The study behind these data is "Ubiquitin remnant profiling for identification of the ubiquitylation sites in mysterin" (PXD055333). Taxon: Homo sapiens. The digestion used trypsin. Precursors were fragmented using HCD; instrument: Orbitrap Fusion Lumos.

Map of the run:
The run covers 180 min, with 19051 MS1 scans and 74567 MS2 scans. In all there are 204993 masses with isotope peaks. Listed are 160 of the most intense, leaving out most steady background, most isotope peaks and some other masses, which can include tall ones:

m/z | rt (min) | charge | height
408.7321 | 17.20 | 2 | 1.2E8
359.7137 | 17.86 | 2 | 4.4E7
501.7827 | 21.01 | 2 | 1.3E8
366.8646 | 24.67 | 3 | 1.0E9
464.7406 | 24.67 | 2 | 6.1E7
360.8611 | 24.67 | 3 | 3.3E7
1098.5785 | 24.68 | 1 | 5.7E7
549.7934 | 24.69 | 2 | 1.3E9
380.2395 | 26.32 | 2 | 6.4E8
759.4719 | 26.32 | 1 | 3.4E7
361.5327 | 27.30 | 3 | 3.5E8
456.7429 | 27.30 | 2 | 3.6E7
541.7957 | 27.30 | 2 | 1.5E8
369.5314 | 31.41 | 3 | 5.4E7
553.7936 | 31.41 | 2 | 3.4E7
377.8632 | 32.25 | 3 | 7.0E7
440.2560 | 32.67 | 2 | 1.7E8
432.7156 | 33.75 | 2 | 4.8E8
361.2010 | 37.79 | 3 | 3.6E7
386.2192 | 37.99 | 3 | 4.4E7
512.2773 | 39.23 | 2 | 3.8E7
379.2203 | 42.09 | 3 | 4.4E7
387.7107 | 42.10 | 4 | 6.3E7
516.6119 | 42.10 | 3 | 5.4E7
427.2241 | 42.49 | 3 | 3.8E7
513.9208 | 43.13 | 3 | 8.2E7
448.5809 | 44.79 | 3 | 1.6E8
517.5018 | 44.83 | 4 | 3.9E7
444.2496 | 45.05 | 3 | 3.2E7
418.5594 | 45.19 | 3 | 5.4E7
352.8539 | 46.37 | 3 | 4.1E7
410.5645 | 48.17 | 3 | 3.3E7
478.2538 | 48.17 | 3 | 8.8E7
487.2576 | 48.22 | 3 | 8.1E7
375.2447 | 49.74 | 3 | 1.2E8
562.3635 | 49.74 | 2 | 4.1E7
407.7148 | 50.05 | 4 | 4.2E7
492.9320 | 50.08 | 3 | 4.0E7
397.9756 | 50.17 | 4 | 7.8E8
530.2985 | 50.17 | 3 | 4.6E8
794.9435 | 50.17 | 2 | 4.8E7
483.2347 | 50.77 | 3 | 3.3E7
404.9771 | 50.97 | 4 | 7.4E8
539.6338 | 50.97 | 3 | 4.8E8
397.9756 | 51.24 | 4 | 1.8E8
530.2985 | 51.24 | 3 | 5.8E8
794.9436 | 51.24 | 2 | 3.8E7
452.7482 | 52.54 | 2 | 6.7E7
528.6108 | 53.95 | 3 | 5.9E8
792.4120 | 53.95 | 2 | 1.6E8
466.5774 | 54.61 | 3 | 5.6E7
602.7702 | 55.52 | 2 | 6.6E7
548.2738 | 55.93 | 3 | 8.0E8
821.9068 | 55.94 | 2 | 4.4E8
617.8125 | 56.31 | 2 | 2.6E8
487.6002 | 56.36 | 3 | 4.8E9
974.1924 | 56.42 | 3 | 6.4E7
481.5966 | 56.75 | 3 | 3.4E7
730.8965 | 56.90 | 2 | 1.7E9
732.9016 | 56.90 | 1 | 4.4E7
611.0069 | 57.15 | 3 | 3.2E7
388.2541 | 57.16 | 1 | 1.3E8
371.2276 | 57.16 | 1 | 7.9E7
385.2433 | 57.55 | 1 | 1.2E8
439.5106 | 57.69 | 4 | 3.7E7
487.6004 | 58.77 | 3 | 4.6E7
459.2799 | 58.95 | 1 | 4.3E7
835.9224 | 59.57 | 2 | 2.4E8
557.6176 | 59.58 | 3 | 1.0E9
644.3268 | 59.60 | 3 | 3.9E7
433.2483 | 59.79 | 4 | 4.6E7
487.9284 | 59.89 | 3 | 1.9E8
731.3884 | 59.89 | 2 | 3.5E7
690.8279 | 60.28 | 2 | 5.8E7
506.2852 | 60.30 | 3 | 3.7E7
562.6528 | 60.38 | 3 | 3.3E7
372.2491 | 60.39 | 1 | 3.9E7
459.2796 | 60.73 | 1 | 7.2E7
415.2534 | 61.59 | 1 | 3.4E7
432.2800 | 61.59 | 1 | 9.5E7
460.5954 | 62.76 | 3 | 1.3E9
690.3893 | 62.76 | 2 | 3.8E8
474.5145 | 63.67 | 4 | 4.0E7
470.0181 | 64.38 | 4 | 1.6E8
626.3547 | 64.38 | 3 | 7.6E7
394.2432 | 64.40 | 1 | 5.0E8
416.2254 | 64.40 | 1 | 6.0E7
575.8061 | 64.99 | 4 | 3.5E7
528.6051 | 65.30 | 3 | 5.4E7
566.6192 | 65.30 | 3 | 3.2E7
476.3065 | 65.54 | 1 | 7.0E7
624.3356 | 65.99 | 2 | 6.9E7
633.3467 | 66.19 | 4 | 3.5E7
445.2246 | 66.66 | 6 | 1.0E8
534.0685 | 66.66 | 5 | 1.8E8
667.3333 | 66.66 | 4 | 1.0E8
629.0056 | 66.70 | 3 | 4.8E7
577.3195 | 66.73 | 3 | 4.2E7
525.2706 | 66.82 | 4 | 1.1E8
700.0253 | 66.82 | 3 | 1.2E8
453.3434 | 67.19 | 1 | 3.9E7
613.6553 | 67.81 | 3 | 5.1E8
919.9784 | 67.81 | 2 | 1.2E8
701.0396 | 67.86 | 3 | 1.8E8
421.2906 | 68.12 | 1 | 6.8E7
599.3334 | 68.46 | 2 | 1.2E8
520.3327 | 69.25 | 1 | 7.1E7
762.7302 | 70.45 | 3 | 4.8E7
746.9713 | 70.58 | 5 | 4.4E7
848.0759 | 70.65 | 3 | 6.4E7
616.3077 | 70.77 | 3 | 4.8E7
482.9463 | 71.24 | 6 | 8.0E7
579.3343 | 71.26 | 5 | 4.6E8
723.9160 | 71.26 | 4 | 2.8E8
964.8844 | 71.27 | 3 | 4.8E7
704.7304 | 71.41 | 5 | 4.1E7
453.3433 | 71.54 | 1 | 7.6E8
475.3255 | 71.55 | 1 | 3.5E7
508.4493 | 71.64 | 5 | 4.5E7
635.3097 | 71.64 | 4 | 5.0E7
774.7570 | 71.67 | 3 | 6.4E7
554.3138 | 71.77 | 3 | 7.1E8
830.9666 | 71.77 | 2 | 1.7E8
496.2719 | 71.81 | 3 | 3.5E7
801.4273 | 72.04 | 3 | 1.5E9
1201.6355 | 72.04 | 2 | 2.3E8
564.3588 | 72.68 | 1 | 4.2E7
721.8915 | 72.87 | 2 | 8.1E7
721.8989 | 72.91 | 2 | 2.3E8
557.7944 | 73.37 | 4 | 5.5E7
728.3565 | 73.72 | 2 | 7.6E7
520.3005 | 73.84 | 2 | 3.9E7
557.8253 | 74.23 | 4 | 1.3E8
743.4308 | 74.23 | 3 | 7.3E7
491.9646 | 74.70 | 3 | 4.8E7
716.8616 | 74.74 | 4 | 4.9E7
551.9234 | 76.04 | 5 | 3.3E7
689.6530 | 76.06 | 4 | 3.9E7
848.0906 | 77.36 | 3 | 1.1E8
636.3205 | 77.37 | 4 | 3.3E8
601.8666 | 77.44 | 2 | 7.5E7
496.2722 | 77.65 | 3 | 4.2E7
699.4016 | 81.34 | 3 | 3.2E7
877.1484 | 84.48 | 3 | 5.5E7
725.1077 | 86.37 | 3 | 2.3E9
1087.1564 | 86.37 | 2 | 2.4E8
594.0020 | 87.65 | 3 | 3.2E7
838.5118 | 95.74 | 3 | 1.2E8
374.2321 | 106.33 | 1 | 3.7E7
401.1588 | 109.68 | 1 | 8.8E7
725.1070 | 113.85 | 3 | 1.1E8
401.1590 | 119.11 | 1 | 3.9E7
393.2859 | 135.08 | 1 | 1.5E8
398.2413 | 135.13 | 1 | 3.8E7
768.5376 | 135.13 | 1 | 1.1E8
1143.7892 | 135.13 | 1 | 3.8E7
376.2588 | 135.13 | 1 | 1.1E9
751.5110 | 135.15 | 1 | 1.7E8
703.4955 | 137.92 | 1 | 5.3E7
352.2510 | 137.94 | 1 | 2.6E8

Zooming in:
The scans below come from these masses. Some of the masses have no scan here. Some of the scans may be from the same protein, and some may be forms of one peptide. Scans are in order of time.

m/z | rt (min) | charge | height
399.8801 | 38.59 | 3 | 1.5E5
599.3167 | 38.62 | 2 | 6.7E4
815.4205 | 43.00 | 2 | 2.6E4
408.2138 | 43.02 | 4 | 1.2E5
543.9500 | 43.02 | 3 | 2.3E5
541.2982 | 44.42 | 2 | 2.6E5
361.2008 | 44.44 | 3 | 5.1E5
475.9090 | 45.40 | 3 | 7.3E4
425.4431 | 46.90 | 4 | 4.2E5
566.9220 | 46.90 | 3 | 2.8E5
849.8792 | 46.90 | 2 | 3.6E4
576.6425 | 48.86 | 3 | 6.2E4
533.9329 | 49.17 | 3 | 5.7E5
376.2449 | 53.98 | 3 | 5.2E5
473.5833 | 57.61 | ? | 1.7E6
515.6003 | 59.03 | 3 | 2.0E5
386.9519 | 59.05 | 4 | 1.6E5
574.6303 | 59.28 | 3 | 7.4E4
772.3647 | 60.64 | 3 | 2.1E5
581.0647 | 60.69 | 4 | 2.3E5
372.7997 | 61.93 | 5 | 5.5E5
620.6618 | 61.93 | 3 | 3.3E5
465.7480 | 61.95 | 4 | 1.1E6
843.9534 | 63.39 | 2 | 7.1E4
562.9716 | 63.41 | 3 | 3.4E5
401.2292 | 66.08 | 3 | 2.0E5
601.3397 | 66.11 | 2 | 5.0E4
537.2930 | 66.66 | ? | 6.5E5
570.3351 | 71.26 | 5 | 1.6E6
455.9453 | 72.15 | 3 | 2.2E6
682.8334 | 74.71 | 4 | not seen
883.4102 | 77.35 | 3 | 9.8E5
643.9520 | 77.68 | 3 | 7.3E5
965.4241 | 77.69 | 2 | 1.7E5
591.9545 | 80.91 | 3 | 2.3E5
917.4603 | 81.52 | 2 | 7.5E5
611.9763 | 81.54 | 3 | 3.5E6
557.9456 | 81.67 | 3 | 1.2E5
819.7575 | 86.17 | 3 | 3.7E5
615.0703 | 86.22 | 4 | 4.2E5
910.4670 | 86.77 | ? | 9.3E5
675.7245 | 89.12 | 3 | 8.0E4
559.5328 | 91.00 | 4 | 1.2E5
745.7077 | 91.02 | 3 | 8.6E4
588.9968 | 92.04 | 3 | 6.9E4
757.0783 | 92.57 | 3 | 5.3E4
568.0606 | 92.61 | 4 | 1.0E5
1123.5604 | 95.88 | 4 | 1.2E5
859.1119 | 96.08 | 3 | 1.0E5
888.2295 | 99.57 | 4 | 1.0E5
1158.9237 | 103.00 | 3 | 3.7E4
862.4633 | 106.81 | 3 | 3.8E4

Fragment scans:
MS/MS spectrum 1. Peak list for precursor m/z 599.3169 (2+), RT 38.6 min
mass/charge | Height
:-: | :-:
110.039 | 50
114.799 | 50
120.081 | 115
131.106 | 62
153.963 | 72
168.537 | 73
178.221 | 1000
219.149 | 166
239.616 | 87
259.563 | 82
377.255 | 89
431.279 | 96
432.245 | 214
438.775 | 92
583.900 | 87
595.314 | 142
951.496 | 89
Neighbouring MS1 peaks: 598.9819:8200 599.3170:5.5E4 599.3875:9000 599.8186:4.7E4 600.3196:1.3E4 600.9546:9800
Peak assignments:
y4 432.245
y5 595.314
y7 951.496
a2 219.149
imm F 120.081
Rank 1: VFNK[+114.0429]YPTSK
Match probability: 90%
Source protein: Activating signal cointegrator 1 complex subunit 3 (ASCC3, Q8N3C0)

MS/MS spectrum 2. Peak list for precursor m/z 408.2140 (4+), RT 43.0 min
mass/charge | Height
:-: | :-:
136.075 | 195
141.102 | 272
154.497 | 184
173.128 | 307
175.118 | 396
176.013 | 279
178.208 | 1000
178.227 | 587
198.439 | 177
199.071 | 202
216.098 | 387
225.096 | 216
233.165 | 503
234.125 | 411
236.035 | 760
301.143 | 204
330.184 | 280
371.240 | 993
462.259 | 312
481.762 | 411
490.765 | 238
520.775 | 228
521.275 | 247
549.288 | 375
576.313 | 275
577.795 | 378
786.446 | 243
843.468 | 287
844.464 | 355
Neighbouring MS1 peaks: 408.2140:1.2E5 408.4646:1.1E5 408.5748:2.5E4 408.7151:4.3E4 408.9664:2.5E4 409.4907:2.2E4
Peak assignments:
y1 175.118
y3 371.240
y6 843.468
y7(2+) 490.765
y9(2+) 577.795
b2 216.098
y7-18(2+) 481.762
b2-17 199.071
Rank 1: TNFISSHTEK[+114.0429]PVR
Match probability: 99%
Source protein: Activating signal cointegrator 1 complex subunit 3 (ASCC3, Q8N3C0)

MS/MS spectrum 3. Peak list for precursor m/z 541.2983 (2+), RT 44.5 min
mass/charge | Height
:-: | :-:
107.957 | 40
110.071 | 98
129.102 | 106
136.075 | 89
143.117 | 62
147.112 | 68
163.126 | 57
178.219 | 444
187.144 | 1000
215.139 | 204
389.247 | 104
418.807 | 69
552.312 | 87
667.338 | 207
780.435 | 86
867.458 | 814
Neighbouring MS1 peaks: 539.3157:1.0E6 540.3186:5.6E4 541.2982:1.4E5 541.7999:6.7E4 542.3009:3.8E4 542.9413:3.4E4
Peak assignments:
y1 147.112
y2 389.247
y3 552.312
y4 667.338
y5 780.435
y6 867.458
b2 215.139
y1-18 129.102
a2 187.144
imm Y 136.075
Rank 1: TISLDYK[+114.0429]K
Match probability: 99%
Source protein: Activating signal cointegrator 1 complex subunit 3 (ASCC3, Q8N3C0)

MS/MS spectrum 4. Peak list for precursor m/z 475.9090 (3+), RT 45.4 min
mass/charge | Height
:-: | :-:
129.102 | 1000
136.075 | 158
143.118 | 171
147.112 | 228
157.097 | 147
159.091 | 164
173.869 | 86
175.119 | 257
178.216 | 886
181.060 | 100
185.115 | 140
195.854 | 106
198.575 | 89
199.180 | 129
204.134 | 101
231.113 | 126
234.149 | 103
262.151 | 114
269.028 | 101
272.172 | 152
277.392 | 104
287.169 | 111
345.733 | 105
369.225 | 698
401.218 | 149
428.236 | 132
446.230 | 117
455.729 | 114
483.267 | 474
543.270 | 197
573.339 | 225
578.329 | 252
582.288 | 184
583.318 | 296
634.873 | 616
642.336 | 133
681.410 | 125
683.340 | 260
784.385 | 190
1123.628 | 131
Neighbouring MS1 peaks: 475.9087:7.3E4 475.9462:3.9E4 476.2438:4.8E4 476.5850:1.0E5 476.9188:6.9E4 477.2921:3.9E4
Peak assignments:
y1 147.112
y2 204.134
y5 582.288
y6 683.340
y7 784.385
b3 543.270
b4 642.336
y1-18 129.102
imm Y 136.075
imm W 159.091
Rank 1: K[+114.0429]WNVTTTNYGK
Match probability: 99%
Source protein: E3 ubiquitin-protein ligase RNF123 (RNF123, Q5XPI4)

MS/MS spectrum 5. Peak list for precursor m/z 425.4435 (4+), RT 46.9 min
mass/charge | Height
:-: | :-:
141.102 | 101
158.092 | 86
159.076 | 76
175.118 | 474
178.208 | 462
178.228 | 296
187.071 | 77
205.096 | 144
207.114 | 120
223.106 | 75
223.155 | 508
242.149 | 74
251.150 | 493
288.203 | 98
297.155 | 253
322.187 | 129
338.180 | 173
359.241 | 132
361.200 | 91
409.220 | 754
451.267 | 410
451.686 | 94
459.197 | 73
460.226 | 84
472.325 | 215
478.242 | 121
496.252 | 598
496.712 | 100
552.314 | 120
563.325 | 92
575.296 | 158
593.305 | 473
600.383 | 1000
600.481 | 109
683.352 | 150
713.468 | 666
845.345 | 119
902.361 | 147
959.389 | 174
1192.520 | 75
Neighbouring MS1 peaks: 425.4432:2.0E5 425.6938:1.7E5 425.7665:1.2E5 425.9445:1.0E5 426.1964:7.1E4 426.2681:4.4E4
Peak assignments:
y1 175.118
y2 322.187
y3 409.220
y4 496.252
y5 593.305
y5(2+) 297.155
b2 205.096
y1-17 158.092
y4-18 478.242
y5-18 575.296
Rank 1: FGEYHK[+114.0429]DDPSSFR
Match probability: 99%
Source protein: Protein transport protein Sec23A (SEC23A, Q15436)

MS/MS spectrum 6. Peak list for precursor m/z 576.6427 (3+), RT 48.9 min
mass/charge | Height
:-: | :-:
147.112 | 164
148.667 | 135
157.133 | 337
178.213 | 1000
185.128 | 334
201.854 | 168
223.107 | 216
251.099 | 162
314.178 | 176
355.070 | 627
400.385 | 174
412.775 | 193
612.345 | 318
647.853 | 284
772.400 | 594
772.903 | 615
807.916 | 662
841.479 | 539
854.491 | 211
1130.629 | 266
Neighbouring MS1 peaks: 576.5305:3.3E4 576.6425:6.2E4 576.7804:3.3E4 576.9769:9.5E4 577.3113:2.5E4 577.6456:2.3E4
Peak assignments:
y1 147.112
y5 612.345
y8 1130.629
y11(2+) 772.400
y12(2+) 807.916
b2 185.128
a2 157.133
y11(2+) M+1 772.903
Rank 1: IASYYYLK[+114.0429]HQTVK
Match probability: 99%
Source protein: Activating signal cointegrator 1 complex subunit 3 (ASCC3, Q8N3C0)

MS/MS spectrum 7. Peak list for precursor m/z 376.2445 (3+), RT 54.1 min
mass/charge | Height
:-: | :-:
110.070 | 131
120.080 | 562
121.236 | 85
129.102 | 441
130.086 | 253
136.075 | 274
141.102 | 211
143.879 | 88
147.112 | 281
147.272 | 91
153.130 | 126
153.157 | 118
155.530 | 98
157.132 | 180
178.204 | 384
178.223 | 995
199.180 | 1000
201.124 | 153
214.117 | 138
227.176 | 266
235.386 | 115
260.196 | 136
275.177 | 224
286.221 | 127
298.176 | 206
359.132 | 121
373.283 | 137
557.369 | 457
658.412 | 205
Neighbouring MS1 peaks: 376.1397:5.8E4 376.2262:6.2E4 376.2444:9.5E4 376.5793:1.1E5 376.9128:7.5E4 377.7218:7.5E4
Peak assignments:
y1 147.112
y2 260.196
y3 373.283
y5 557.369
y6 658.412
b2 227.176
y1-18 129.102
y1-17 130.086
a2 199.180
int. PSI 298.176
Rank 1: ILK[+114.0429]TPSILK
Match probability: 99%
Source protein: Derlin-2 (DERL2, Q9GZP9)

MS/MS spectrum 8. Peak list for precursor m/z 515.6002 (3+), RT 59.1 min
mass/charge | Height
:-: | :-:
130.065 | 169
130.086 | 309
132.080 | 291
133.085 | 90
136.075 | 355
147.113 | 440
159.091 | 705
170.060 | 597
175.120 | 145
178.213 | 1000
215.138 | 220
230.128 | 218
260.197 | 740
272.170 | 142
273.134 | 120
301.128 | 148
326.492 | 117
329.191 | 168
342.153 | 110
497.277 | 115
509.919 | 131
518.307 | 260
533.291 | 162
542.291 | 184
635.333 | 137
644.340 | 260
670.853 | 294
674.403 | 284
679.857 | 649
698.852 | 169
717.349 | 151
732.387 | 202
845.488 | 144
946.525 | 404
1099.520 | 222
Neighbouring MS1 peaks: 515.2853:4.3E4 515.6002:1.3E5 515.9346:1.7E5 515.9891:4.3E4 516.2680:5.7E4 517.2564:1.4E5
Peak assignments:
y1 147.113
y2 260.197
y5 732.387
y7 946.525
y8(2+) 542.291
y10(2+) 644.340
y11(2+) 679.857
y1-17 130.086
y8-18(2+) 533.291
y10-18(2+) 635.333
y11-18(2+) 670.853
a2 230.128
prec-17(3+) 509.919
int. TI 215.138
int. GFH 342.153
imm W 159.091
Rank 1: WAGFHTIK[+114.0429]DDIK
Match probability: 99%
Source protein: SURP and G-patch domain-containing protein 2 (SUGP2, Q8IX01)

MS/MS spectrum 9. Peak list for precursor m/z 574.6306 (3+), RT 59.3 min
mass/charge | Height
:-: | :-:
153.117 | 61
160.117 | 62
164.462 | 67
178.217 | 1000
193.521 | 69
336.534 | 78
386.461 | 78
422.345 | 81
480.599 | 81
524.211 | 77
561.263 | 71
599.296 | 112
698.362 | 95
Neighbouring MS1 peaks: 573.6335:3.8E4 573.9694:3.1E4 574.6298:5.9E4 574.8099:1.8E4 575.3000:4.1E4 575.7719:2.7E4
Peak assignments:
y4 599.296
y5 698.362
Rank 1: HIK[+114.0429]TGEPFVFNYR
Match probability: 60%
Source protein: Cotranscriptional regulator ARB2A (ARB2A, Q8WUF8), if the peptide is right

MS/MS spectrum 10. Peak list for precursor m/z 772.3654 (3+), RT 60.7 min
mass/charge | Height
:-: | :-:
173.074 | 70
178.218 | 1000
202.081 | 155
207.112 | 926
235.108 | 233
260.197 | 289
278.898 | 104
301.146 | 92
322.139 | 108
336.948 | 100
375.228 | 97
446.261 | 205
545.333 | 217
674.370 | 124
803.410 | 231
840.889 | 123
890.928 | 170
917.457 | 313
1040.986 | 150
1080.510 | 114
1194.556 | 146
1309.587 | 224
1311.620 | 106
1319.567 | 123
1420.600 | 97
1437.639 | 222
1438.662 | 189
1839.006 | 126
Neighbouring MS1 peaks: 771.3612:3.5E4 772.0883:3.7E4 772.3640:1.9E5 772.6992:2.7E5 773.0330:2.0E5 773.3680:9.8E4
Peak assignments:
y2 260.197
y3 375.228
y4 446.261
y5 545.333
y6 674.370
y7 803.410
y8 917.457
y9 1080.510
y10 1194.556
y11 1309.587
y12 1437.639
y14(2+) 890.928
y17(2+) 1040.986
b2 235.108
b3 322.139
y12-17 1420.600
a2 207.112
int. SN 202.081
Rank 1: SFSNVTK[+114.0429]QDNYNEEVADLK
Match probability: 99%
Source protein: Activating signal cointegrator 1 complex subunit 3 (ASCC3, Q8N3C0)

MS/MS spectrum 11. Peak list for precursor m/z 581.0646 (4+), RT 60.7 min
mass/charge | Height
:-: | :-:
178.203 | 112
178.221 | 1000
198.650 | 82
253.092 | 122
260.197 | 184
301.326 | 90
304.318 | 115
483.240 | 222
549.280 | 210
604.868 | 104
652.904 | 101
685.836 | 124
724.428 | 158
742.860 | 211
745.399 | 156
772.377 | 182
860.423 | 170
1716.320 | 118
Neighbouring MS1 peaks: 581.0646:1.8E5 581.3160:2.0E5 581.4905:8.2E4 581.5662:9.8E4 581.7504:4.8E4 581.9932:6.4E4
Peak assignments:
y2 260.197
y6 724.428
b7 772.377
b13(2+) 742.860
Rank 1: AGRPQFDDQGK[+114.0429]AVILVHDIK
Match probability: 60%
Source protein: Activating signal cointegrator 1 complex subunit 3 (ASCC3, Q8N3C0), if the peptide is right

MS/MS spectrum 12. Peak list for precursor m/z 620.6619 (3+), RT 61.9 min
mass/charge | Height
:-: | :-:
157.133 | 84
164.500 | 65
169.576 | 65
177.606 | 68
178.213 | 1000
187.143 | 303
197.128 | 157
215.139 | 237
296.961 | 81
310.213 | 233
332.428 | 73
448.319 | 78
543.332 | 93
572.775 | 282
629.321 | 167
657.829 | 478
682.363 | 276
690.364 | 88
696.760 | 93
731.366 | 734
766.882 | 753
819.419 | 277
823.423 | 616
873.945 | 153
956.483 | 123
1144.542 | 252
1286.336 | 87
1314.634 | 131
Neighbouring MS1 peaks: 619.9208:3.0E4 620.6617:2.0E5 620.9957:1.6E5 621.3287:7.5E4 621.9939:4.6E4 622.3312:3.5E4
Peak assignments:
y6 682.363
y7 819.419
y8 956.483
y10 1144.542
y10(2+) 572.775
y11(2+) 629.321
y12 1314.634
y12(2+) 657.829
y13(2+) 731.366
y14(2+) 766.882
y15(2+) 823.423
y16(2+) 873.945
b2 215.139
b2-18 197.128
b3-18 310.213
a2 187.143
Rank 1: LTLAFGIGMHHAGLHER
Match probability: 99%
Source protein: Activating signal cointegrator 1 complex subunit 3 (ASCC3, Q8N3C0)

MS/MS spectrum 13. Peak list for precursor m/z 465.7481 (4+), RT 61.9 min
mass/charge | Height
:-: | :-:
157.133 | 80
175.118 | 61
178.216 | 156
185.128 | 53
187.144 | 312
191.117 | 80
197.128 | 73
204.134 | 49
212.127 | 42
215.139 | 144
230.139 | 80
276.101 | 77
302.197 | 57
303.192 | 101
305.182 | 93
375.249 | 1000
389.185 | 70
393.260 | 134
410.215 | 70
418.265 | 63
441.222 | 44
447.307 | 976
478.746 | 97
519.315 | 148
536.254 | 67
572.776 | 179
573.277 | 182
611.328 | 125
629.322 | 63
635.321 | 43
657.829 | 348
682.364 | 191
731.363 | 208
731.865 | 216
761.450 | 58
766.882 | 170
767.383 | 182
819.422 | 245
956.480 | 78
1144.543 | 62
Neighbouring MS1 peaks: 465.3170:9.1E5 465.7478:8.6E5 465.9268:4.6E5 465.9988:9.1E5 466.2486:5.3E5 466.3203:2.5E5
The same neutral mass as scan 12, at another charge and at about the same time. Shared peaks include scan 12's y7, y8, y10, y10(2+), y11(2+), y12(2+), y13(2+) and y14(2+).
Peak assignments:
y1 175.118
y3 441.222
y5 611.328
y6 682.364
y7 819.422
y7(2+) 410.215
y8 956.480
y8(2+) 478.746
y10 1144.543
y10(2+) 572.776
y11(2+) 629.322
y12(2+) 657.829
y13(2+) 731.363
y14(2+) 766.882
b2 215.139
b2-18 197.128
a2 187.144
y10(2+) M+1 573.277
y13(2+) M+1 731.865
y14(2+) M+1 767.383
Rank 1: LTLAFGIGMHHAGLHER
Match probability: 99%
Source protein: Activating signal cointegrator 1 complex subunit 3 (ASCC3, Q8N3C0)

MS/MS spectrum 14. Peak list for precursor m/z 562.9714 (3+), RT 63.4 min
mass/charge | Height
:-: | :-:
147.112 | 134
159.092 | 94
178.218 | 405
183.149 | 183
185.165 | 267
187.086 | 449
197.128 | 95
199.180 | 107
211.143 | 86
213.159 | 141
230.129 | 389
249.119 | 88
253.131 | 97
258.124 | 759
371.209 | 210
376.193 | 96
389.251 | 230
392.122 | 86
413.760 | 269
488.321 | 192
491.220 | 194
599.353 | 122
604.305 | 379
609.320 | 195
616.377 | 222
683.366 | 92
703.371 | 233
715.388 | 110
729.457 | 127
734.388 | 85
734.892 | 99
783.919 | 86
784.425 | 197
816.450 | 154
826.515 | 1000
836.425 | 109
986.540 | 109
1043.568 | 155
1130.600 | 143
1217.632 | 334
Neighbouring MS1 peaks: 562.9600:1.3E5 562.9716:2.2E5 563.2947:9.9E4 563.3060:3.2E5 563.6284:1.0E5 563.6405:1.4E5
Peak assignments:
y1 147.112
y2 389.251
y3 488.321
y4 616.377
y5 729.457
y6 826.515
y6(2+) 413.760
y7 986.540
y8 1043.568
y9 1130.600
y10 1217.632
y10(2+) 609.320
y12(2+) 715.388
b2 258.124
b3 371.209
y4-17 599.353
a2 230.129
int. PL-28 183.149
int. LV-28 185.165
int. PL 211.143
int. LV 213.159
int. SSGC[+57.0215] 392.122
imm W 159.092
Rank 1: AWLVSSGC[+57.0215]PLQVK[+114.0429]K
Match probability: 99%
Source protein: SURP and G-patch domain-containing protein 2 (SUGP2, Q8IX01)

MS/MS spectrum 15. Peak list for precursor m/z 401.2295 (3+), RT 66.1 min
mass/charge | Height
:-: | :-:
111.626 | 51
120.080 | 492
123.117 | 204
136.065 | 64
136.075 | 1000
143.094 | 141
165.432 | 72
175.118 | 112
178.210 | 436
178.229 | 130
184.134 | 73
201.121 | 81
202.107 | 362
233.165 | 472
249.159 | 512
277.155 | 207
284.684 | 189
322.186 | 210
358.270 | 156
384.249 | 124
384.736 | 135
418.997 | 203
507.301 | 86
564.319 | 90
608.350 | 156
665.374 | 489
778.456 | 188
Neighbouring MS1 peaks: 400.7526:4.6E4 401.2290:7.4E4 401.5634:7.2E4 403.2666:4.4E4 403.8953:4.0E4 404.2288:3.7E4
Peak assignments:
y1 175.118
y2 322.186
y3 564.319
y4 665.374
y5 778.456
b2 277.155
a2 249.159
imm F 120.080
imm Y 136.075
Rank 1: YIFLTK[+114.0429]FR
Match probability: 99%
Source protein: E3 ubiquitin-protein ligase RNF123 (RNF123, Q5XPI4)

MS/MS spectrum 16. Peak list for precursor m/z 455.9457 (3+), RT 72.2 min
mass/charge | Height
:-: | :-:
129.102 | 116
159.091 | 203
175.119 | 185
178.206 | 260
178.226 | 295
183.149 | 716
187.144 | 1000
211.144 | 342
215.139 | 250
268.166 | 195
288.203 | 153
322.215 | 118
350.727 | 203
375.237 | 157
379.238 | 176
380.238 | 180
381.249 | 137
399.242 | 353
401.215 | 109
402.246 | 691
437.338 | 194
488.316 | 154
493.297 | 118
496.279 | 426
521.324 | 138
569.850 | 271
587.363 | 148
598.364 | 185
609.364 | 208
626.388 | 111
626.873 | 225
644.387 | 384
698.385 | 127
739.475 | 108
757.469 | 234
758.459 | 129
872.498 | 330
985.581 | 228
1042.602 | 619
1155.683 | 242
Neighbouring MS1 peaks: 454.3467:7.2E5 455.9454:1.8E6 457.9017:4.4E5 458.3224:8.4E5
Peak assignments:
y1 175.119
y2 288.203
y3 402.246
y4 644.387
y5 757.469
y5(2+) 379.238
y6 872.498
y7 985.581
y7(2+) 493.297
y8 1042.602
y9 1155.683
y10(2+) 626.873
b2 211.144
b4 381.249
b6 609.364
a2 183.149
int. PLG 268.166
int. PLGLD 496.279
Rank 1: IPLGLDLK[+114.0429]NLR
Match probability: 99%
Source protein: SURP and G-patch domain-containing protein 2 (SUGP2, Q8IX01)

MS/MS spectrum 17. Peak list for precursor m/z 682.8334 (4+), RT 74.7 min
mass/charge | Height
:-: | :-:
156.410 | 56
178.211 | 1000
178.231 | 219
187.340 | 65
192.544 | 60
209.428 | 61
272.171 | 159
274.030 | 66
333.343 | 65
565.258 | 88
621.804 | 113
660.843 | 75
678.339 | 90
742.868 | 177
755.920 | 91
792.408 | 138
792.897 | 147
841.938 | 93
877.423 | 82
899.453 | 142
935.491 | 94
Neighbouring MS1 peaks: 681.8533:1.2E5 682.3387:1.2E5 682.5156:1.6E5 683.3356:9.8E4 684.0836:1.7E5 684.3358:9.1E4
Peak assignments:
y9(2+) 565.258
y10(2+) 621.804
y11(2+) 678.339
y12(2+) 742.868
y13(2+) 792.408
y14(2+) 841.938
y15(2+) 899.453
Rank 1: VAAESC[+57.0215]K[+114.0429]ADVVELLLSHADC[+57.0215]DRR
Match probability: 90%
Source protein: Protein fem-1 homolog B (FEM1B, Q9UK73)

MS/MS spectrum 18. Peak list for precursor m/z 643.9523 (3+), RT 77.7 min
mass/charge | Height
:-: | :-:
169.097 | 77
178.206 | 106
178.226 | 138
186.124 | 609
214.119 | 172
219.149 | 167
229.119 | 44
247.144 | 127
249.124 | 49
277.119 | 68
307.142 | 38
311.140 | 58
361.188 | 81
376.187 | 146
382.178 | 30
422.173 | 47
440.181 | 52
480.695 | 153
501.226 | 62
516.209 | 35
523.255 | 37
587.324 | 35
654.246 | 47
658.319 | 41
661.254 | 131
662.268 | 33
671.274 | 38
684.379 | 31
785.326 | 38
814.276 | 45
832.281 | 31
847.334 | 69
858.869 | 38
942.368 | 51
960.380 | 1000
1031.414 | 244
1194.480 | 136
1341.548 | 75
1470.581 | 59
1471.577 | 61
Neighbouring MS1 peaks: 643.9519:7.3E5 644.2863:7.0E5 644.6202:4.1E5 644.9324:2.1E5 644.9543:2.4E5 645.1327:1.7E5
Peak assignments:
y2 307.142
y4 501.226
y5 661.254
y6 847.334
y7 960.380
y7(2+) 480.695
y8 1031.414
y8(2+) 516.209
y9 1194.480
y10 1341.548
y10(2+) 671.274
y11 1470.581
y12(2+) 785.326
y13(2+) 858.869
b2 214.119
b3 361.188
a2 186.124
int. VF-28 219.149
int. VE 229.119
int. VF 247.144
int. EF-28 249.124
int. EF 277.119
int. FY 311.140
int. FVE 376.187
int. FYA 382.178
int. EFY-18 422.173
int. EFY 440.181
int. FVEF 523.255
int. P[+15.9949]WC[+57.0215]GH 654.246
int. P[+15.9949]WC[+57.0215]GHC[+57.0215] 814.276
y11 M+1 1471.577
Rank 1: NVFVEFYAP[+15.9949]WC[+57.0215]GHC[+57.0215]K
Match probability: 90%
Source protein: Protein disulfide-isomerase (P4HB, P07237)

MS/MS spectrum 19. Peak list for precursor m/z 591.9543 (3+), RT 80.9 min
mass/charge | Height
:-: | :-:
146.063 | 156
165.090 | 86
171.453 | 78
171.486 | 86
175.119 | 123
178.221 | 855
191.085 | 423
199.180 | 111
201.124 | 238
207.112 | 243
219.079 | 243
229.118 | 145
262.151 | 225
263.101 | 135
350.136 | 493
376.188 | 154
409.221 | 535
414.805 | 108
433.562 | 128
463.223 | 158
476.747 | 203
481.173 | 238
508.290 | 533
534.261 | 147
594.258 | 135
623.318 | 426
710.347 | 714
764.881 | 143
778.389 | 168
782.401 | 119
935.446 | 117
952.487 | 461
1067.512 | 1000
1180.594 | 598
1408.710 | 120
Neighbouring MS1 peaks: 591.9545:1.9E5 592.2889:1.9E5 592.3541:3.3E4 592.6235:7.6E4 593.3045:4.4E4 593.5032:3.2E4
Peak assignments:
y1 175.119
y2 262.151
y3 409.221
y4 508.290
y5 623.318
y6 710.347
y7 952.487
y7(2+) 476.747
y8 1067.512
y8(2+) 534.261
y9 1180.594
y11 1408.710
y12(2+) 778.389
b2 219.079
b4 481.173
b5 594.258
y7-17 935.446
a2 191.085
int. DI-28 201.124
int. DI 229.118
int. FD 263.101
int. SFD 350.136
int. FDI 376.188
int. SFDI 463.223
Rank 1: MSFDIIDK[+114.0429]SDVFSR
Match probability: 99%
Source protein: SURP and G-patch domain-containing protein 2 (SUGP2, Q8IX01)

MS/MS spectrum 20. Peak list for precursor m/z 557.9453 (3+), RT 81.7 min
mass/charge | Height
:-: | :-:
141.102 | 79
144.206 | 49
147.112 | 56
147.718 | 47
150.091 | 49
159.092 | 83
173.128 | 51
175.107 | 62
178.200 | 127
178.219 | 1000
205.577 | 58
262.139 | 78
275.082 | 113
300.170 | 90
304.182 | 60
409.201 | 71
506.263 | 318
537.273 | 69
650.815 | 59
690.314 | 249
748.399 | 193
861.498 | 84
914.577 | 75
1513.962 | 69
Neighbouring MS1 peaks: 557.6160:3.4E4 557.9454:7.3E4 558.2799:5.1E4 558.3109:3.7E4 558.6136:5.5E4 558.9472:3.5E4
Peak assignments:
y1 147.112
y2 262.139
y3 409.201
y4 506.263
y5 748.399
y6 861.498
b2 275.082
int. FFEI 537.273
Rank 1: NC[+57.0215]FFEIIK[+114.0429]PFDK
Match probability: 99%
Source protein: SURP and G-patch domain-containing protein 2 (SUGP2, Q8IX01)

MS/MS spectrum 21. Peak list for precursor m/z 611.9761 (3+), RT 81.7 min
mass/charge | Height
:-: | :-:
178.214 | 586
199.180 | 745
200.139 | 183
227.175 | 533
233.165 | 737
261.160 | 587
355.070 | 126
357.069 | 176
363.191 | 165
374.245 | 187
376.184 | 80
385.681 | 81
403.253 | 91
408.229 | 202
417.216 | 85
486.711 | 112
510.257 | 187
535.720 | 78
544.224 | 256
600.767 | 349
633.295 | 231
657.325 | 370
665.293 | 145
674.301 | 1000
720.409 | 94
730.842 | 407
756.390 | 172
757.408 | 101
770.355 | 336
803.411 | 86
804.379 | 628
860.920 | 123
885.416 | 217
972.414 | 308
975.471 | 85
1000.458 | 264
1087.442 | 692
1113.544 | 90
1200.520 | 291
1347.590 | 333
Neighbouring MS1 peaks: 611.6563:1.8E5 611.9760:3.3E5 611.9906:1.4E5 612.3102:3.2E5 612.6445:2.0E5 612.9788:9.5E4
Peak assignments:
y5 633.295
y6 770.355
y6(2+) 385.681
y8 972.414
y8(2+) 486.711
y9 1087.442
y9(2+) 544.224
y10 1200.520
y10(2+) 600.767
y11 1347.590
y11(2+) 674.301
y12(2+) 730.842
y13(2+) 804.379
y14(2+) 860.920
b2 227.175
b3 374.245
y11-18(2+) 665.293
a2 199.180
int. LF-28 233.165
int. LF 261.160
int. FID 376.184
int. FIF 408.229
Rank 1: ILFIFIDSDHTDNQR
Match probability: 99%
Source protein: Protein disulfide-isomerase (P4HB, P07237)

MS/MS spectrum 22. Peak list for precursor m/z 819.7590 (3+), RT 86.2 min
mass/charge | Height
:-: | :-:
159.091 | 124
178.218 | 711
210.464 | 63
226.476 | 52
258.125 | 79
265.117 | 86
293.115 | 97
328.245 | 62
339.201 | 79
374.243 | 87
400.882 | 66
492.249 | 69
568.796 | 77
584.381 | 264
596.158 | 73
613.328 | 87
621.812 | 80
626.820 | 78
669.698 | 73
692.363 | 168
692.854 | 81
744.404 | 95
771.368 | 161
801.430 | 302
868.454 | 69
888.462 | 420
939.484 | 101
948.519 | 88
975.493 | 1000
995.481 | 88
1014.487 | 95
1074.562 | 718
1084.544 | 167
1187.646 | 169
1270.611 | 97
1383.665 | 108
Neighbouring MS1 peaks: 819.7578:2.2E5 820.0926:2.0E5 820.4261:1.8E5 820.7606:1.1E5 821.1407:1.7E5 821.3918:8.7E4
Peak assignments:
y3 374.243
y5 584.381
y6 744.404
y7 801.430
y8 888.462
y9 975.493
y10 1074.562
y11 1187.646
b2 293.115
b6 771.368
b8 1084.544
b9 1270.611
b10(2+) 692.363
a2 265.117
int. AW 258.125
int. PLQ 339.201
imm W 159.091
Rank 1: EYIDHLK[+114.0429]AWLVSSGC[+57.0215]PLQVK
Match probability: 99%
Source protein: SURP and G-patch domain-containing protein 2 (SUGP2, Q8IX01)

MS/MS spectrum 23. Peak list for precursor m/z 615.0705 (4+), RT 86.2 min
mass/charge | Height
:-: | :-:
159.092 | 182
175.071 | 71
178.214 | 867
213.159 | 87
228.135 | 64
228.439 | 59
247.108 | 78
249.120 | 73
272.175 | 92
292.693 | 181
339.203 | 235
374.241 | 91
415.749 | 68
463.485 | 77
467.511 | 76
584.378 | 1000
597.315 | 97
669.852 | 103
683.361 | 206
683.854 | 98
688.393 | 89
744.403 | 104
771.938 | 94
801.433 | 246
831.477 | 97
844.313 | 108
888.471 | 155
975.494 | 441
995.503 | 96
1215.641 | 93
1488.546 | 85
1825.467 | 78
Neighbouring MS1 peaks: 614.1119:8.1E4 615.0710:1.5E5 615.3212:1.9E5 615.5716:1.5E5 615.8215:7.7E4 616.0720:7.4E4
Same neutral mass as scan 22, in a different charge state and at about the same time. Shared peaks include scan 22's y3, y5, y6, y7, y8 and y9.
Peak assignments:
y3 374.241
y5 584.378
y5(2+) 292.693
y6 744.403
y7 801.433
y8 888.471
y9 975.494
b7-18 995.503
int. SS 175.071
int. LV 213.159
int. QV 228.135
int. PLQ 339.203
imm W 159.092
Rank 1: EYIDHLK[+114.0429]AWLVSSGC[+57.0215]PLQVK
Match probability: 90%
Source protein: SURP and G-patch domain-containing protein 2 (SUGP2, Q8IX01)

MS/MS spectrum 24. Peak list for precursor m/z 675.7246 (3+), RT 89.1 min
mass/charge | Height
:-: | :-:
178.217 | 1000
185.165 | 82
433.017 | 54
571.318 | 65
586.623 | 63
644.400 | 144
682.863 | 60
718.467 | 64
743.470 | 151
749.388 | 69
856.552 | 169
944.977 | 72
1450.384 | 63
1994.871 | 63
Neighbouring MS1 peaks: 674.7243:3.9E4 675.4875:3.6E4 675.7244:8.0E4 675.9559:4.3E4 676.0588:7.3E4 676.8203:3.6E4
Peak assignments:
y6 644.400
y7 743.470
y8 856.552
b12-17(2+) 682.863
a2 185.165
Rank 1: VLK[+114.0429]EQAADSILVLEAALK
Match probability: 60%
Source protein: Integrator complex subunit 8 (INTS8, Q75QN2), if the peptide is right

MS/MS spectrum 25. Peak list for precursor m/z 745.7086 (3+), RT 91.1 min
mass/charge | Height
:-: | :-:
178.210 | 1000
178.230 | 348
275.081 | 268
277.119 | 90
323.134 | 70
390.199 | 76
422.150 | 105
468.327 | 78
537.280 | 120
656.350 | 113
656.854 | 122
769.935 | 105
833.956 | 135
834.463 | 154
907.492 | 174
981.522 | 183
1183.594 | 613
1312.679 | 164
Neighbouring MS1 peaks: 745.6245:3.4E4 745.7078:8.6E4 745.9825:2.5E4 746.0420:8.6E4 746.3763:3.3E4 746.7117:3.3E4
Peak assignments:
y8 1183.594
y9(2+) 656.350
y12(2+) 833.956
y13(2+) 907.492
b2 275.081
b3 422.150
y9(2+) M+1 656.854
y12(2+) M+1 834.463
Rank 1: NC[+57.0215]FFEIIKPFDK[+114.0429]YIMR
Match probability: 90%
Source protein: SURP and G-patch domain-containing protein 2 (SUGP2, Q8IX01)

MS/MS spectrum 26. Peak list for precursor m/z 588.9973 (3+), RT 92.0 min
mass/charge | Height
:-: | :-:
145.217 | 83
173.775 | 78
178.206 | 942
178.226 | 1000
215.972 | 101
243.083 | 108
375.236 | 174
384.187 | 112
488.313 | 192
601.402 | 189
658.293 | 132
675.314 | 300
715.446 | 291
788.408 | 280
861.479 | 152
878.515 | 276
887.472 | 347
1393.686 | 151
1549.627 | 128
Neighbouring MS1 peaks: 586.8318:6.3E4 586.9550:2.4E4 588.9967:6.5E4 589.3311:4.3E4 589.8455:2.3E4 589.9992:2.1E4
Peak assignments:
y3 375.236
y4 488.313
y5 601.402
y6 715.446
y7 878.515
b5 675.314
b6 788.408
b7 887.472
y7-17 861.479
b5-17 658.293
Rank 1: QNRFEIVYNLLSLR
Match probability: 99%
Source protein: NADH dehydrogenase [ubiquinone] iron-sulfur protein 3, mitochondrial (NDUFS3, O75489)

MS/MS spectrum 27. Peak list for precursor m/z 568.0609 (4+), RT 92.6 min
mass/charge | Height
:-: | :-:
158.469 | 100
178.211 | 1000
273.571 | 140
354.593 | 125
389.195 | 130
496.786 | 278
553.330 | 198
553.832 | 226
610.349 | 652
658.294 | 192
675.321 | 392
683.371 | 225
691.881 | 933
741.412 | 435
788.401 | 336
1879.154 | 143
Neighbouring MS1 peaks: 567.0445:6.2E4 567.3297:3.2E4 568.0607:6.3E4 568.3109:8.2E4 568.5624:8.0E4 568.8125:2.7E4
Peak assignments:
y8(2+) 496.786
y9(2+) 553.330
y10(2+) 610.349
y11(2+) 691.881
y12(2+) 741.412
b5 675.321
b6 788.401
y11-17(2+) 683.371
b5-17 658.294
y9(2+) M+1 553.832
Rank 1: QNRFEIVYNLLSLRFNSR
Match probability: 90%
Source protein: NADH dehydrogenase [ubiquinone] iron-sulfur protein 3, mitochondrial (NDUFS3, O75489)

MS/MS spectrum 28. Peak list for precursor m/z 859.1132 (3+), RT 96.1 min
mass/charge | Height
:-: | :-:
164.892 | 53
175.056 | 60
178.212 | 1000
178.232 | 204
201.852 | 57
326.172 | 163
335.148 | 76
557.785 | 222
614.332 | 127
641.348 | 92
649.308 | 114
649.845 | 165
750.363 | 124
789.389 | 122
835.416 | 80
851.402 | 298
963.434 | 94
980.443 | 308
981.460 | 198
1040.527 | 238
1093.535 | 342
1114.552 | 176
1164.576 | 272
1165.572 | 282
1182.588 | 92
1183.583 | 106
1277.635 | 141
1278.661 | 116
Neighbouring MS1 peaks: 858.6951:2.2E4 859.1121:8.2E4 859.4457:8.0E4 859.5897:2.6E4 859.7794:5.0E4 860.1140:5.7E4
Peak assignments:
y2 335.148
y5 649.308
y6 750.363
y7 851.402
y8 980.443
y9 1093.535
y10 1164.576
y11 1277.635
b6 789.389
b9 1114.552
b9(2+) 557.785
b10(2+) 614.332
b11(2+) 649.845
y8-17 963.434
int. PLD 326.172
y10 M+1 1165.572
Rank 1: MK[+114.0429]TLSNPLDLALALETTNSLC[+57.0215]R
Match probability: 99%
Source protein: SURP and G-patch domain-containing protein 2 (SUGP2, Q8IX01)

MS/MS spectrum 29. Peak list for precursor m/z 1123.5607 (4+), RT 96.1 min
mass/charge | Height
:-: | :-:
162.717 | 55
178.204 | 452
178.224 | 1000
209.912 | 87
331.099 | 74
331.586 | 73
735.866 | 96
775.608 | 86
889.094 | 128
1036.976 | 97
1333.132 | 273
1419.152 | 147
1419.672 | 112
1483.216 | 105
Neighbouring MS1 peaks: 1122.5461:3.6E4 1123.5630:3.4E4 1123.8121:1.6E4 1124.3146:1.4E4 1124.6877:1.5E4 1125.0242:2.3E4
Peak assignments: none
Rank 1: no peptide assigned

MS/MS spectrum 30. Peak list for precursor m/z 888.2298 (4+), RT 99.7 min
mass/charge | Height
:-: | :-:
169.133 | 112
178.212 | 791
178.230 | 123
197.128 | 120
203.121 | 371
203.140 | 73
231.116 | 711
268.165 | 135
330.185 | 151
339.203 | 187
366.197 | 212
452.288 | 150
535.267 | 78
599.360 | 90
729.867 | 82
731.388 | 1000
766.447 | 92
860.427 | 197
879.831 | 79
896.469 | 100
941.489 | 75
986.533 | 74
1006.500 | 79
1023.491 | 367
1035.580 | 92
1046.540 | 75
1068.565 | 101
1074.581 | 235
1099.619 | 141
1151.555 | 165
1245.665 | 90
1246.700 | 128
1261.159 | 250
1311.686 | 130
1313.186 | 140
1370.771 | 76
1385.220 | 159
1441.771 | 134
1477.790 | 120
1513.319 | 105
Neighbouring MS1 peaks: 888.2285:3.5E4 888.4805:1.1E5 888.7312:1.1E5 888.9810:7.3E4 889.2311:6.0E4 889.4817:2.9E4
Peak assignments:
y4 535.267
y6 731.388
y6(2+) 366.197
y7 860.427
y8 1023.491
y9 1151.555
y12(2+) 729.867
y20(2+) 1261.159
y21(2+) 1311.686
y22(2+) 1385.220
y23(2+) 1441.771
b2 231.116
b3 330.185
a2 203.121
int. VP-28 169.133
int. VP 197.128
int. PVA 268.165
int. PIQ 339.203
int. PVAAL 452.288
Rank 1: MVVPVAALFTPLK[+114.0429]ERPDLPPIQYEPVLC[+57.0215]SR
Match probability: 90%
Source protein: Protein transport protein Sec23A (SEC23A, Q15436)

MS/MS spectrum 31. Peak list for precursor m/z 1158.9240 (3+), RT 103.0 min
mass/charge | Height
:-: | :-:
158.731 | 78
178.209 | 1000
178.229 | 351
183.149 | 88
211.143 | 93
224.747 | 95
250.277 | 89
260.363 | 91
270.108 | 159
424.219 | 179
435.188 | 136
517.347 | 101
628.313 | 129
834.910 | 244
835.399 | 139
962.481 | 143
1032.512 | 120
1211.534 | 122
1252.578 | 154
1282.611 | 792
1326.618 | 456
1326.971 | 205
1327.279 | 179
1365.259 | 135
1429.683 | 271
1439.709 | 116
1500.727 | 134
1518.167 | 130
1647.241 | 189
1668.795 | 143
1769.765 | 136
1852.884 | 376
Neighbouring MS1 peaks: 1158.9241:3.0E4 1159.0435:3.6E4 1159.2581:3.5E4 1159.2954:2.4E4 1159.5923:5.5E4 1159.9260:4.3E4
Peak assignments:
y11 1282.611
y12 1429.683
y13 1500.727
y15 1668.795
y15(2+) 834.910
y17 1852.884
y18(2+) 962.481
int. PSPAA 424.219
Rank 1: QEK[+114.0429]ILEAVGLQDIAPSPAAFPNFEDSTLFGR
Match probability: 60%
Source protein: SURP and G-patch domain-containing protein 2 (SUGP2, Q8IX01), if the peptide is right

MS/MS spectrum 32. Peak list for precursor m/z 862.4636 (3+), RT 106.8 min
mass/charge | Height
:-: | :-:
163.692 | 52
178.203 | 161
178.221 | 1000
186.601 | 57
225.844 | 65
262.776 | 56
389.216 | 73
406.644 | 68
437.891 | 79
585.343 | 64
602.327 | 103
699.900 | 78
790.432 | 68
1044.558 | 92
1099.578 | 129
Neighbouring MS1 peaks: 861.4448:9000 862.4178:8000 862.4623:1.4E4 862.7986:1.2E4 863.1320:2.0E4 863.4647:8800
Peak assignments:
y5 602.327
y9 1044.558
b3 389.216
b5 585.343
Rank 1: FLQPVQK[+114.0429]IDMNLTDLLGELQR
Match probability: 60%
Source protein: Protein transport protein Sec23A (SEC23A, Q15436), if the peptide is right

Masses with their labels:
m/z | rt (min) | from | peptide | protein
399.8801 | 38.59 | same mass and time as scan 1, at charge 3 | VFNK[+114.0429]YPTSK | ASCC3
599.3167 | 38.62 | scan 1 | VFNK[+114.0429]YPTSK | ASCC3
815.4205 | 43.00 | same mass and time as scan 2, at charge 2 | TNFISSHTEK[+114.0429]PVR | ASCC3
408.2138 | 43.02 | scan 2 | TNFISSHTEK[+114.0429]PVR | ASCC3
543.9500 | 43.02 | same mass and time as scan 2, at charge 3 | TNFISSHTEK[+114.0429]PVR | ASCC3
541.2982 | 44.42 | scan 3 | TISLDYK[+114.0429]K | ASCC3
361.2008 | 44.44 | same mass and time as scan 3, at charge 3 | TISLDYK[+114.0429]K | ASCC3
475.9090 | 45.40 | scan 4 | K[+114.0429]WNVTTTNYGK | RNF123
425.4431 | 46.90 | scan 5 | FGEYHK[+114.0429]DDPSSFR | SEC23A
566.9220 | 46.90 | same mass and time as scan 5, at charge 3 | FGEYHK[+114.0429]DDPSSFR | SEC23A
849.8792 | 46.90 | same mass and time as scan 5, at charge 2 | FGEYHK[+114.0429]DDPSSFR | SEC23A
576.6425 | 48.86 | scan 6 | IASYYYLK[+114.0429]HQTVK | ASCC3
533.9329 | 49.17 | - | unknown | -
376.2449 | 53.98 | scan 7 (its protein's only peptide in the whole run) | ILK[+114.0429]TPSILK | DERL2 (rests on one peptide)
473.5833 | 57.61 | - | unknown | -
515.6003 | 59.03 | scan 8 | WAGFHTIK[+114.0429]DDIK | SUGP2
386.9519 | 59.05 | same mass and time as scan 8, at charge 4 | WAGFHTIK[+114.0429]DDIK | SUGP2
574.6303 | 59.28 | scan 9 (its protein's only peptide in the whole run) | HIK[+114.0429]TGEPFVFNYR (uncertain) | ARB2A, if the peptide is right (rests on one peptide)
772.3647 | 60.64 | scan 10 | SFSNVTK[+114.0429]QDNYNEEVADLK | ASCC3
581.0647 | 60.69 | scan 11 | AGRPQFDDQGK[+114.0429]AVILVHDIK (uncertain) | ASCC3, if the peptide is right
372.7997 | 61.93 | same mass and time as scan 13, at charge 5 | LTLAFGIGMHHAGLHER | ASCC3
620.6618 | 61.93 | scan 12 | LTLAFGIGMHHAGLHER | ASCC3
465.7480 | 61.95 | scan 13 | LTLAFGIGMHHAGLHER | ASCC3
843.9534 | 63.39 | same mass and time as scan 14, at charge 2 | AWLVSSGC[+57.0215]PLQVK[+114.0429]K | SUGP2
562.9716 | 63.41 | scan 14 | AWLVSSGC[+57.0215]PLQVK[+114.0429]K | SUGP2
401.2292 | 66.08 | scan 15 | YIFLTK[+114.0429]FR | RNF123
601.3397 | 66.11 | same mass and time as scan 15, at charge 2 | YIFLTK[+114.0429]FR | RNF123
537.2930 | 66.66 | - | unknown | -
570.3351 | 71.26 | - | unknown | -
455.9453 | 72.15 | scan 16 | IPLGLDLK[+114.0429]NLR | SUGP2
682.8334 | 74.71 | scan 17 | VAAESC[+57.0215]K[+114.0429]ADVVELLLSHADC[+57.0215]DRR | FEM1B
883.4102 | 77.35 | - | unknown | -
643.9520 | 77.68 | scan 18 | NVFVEFYAP[+15.9949]WC[+57.0215]GHC[+57.0215]K | P4HB
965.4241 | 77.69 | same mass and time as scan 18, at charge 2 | NVFVEFYAP[+15.9949]WC[+57.0215]GHC[+57.0215]K | P4HB
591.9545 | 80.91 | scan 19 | MSFDIIDK[+114.0429]SDVFSR | SUGP2
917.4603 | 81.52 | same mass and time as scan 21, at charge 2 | ILFIFIDSDHTDNQR | P4HB
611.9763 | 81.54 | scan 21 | ILFIFIDSDHTDNQR | P4HB
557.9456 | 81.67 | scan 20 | NC[+57.0215]FFEIIK[+114.0429]PFDK | SUGP2
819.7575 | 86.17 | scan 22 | EYIDHLK[+114.0429]AWLVSSGC[+57.0215]PLQVK | SUGP2
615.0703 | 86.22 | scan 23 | EYIDHLK[+114.0429]AWLVSSGC[+57.0215]PLQVK | SUGP2
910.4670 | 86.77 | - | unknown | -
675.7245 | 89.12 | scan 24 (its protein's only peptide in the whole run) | VLK[+114.0429]EQAADSILVLEAALK (uncertain) | INTS8, if the peptide is right (rests on one peptide)
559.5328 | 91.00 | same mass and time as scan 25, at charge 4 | NC[+57.0215]FFEIIKPFDK[+114.0429]YIMR | SUGP2
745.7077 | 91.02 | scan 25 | NC[+57.0215]FFEIIKPFDK[+114.0429]YIMR | SUGP2
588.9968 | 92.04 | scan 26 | QNRFEIVYNLLSLR | NDUFS3
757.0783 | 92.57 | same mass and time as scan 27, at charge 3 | QNRFEIVYNLLSLRFNSR | NDUFS3
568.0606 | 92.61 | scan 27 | QNRFEIVYNLLSLRFNSR | NDUFS3
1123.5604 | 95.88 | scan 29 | unknown | -
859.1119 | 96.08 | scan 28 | MK[+114.0429]TLSNPLDLALALETTNSLC[+57.0215]R | SUGP2
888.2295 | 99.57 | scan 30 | MVVPVAALFTPLK[+114.0429]ERPDLPPIQYEPVLC[+57.0215]SR | SEC23A
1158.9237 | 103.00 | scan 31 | QEK[+114.0429]ILEAVGLQDIAPSPAAFPNFEDSTLFGR (uncertain) | SUGP2, if the peptide is right
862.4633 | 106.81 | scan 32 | FLQPVQK[+114.0429]IDMNLTDLLGELQR (uncertain) | SEC23A, if the peptide is right

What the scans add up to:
- Scans 1, 2, 3, 6, 10, 12 and 13: 6 peptides of Activating signal cointegrator 1 complex subunit 3 (ASCC3, Q8N3C0). These scans cover residues 12-30, 191-198, 1366-1374, 1473-1485, 1610-1626 and 1818-1830 of its 2202 residues. Scan 11 may belong here too.
- Scans 4 and 15: 2 peptides of E3 ubiquitin-protein ligase RNF123 (RNF123, Q5XPI4). These scans cover residues 180-190 and 525-532 of its 1314 residues.
- Scans 5 and 30: 2 peptides of Protein transport protein Sec23A (SEC23A, Q15436). These scans cover residues 34-63 and 557-569 of its 765 residues. Scan 32 may belong here too.
- Scans 8, 14, 16, 19, 20, 22, 23, 25 and 28: 8 peptides of SURP and G-patch domain-containing protein 2 (SUGP2, Q8IX01). These scans cover residues 298-308, 314-327, 335-346, 416-431, 456-477 and 526-546 of its 1082 residues. Scan 31 may belong here too.
- Scans 18 and 21: 2 peptides of Protein disulfide-isomerase (P4HB, P07237). These scans cover residues 286-300 and 387-401 of its 508 residues.
- Scans 26 and 27: 2 peptides of NADH dehydrogenase [ubiquinone] iron-sulfur protein 3, mitochondrial (NDUFS3, O75489). These scans cover residues 123-140 of its 264 residues.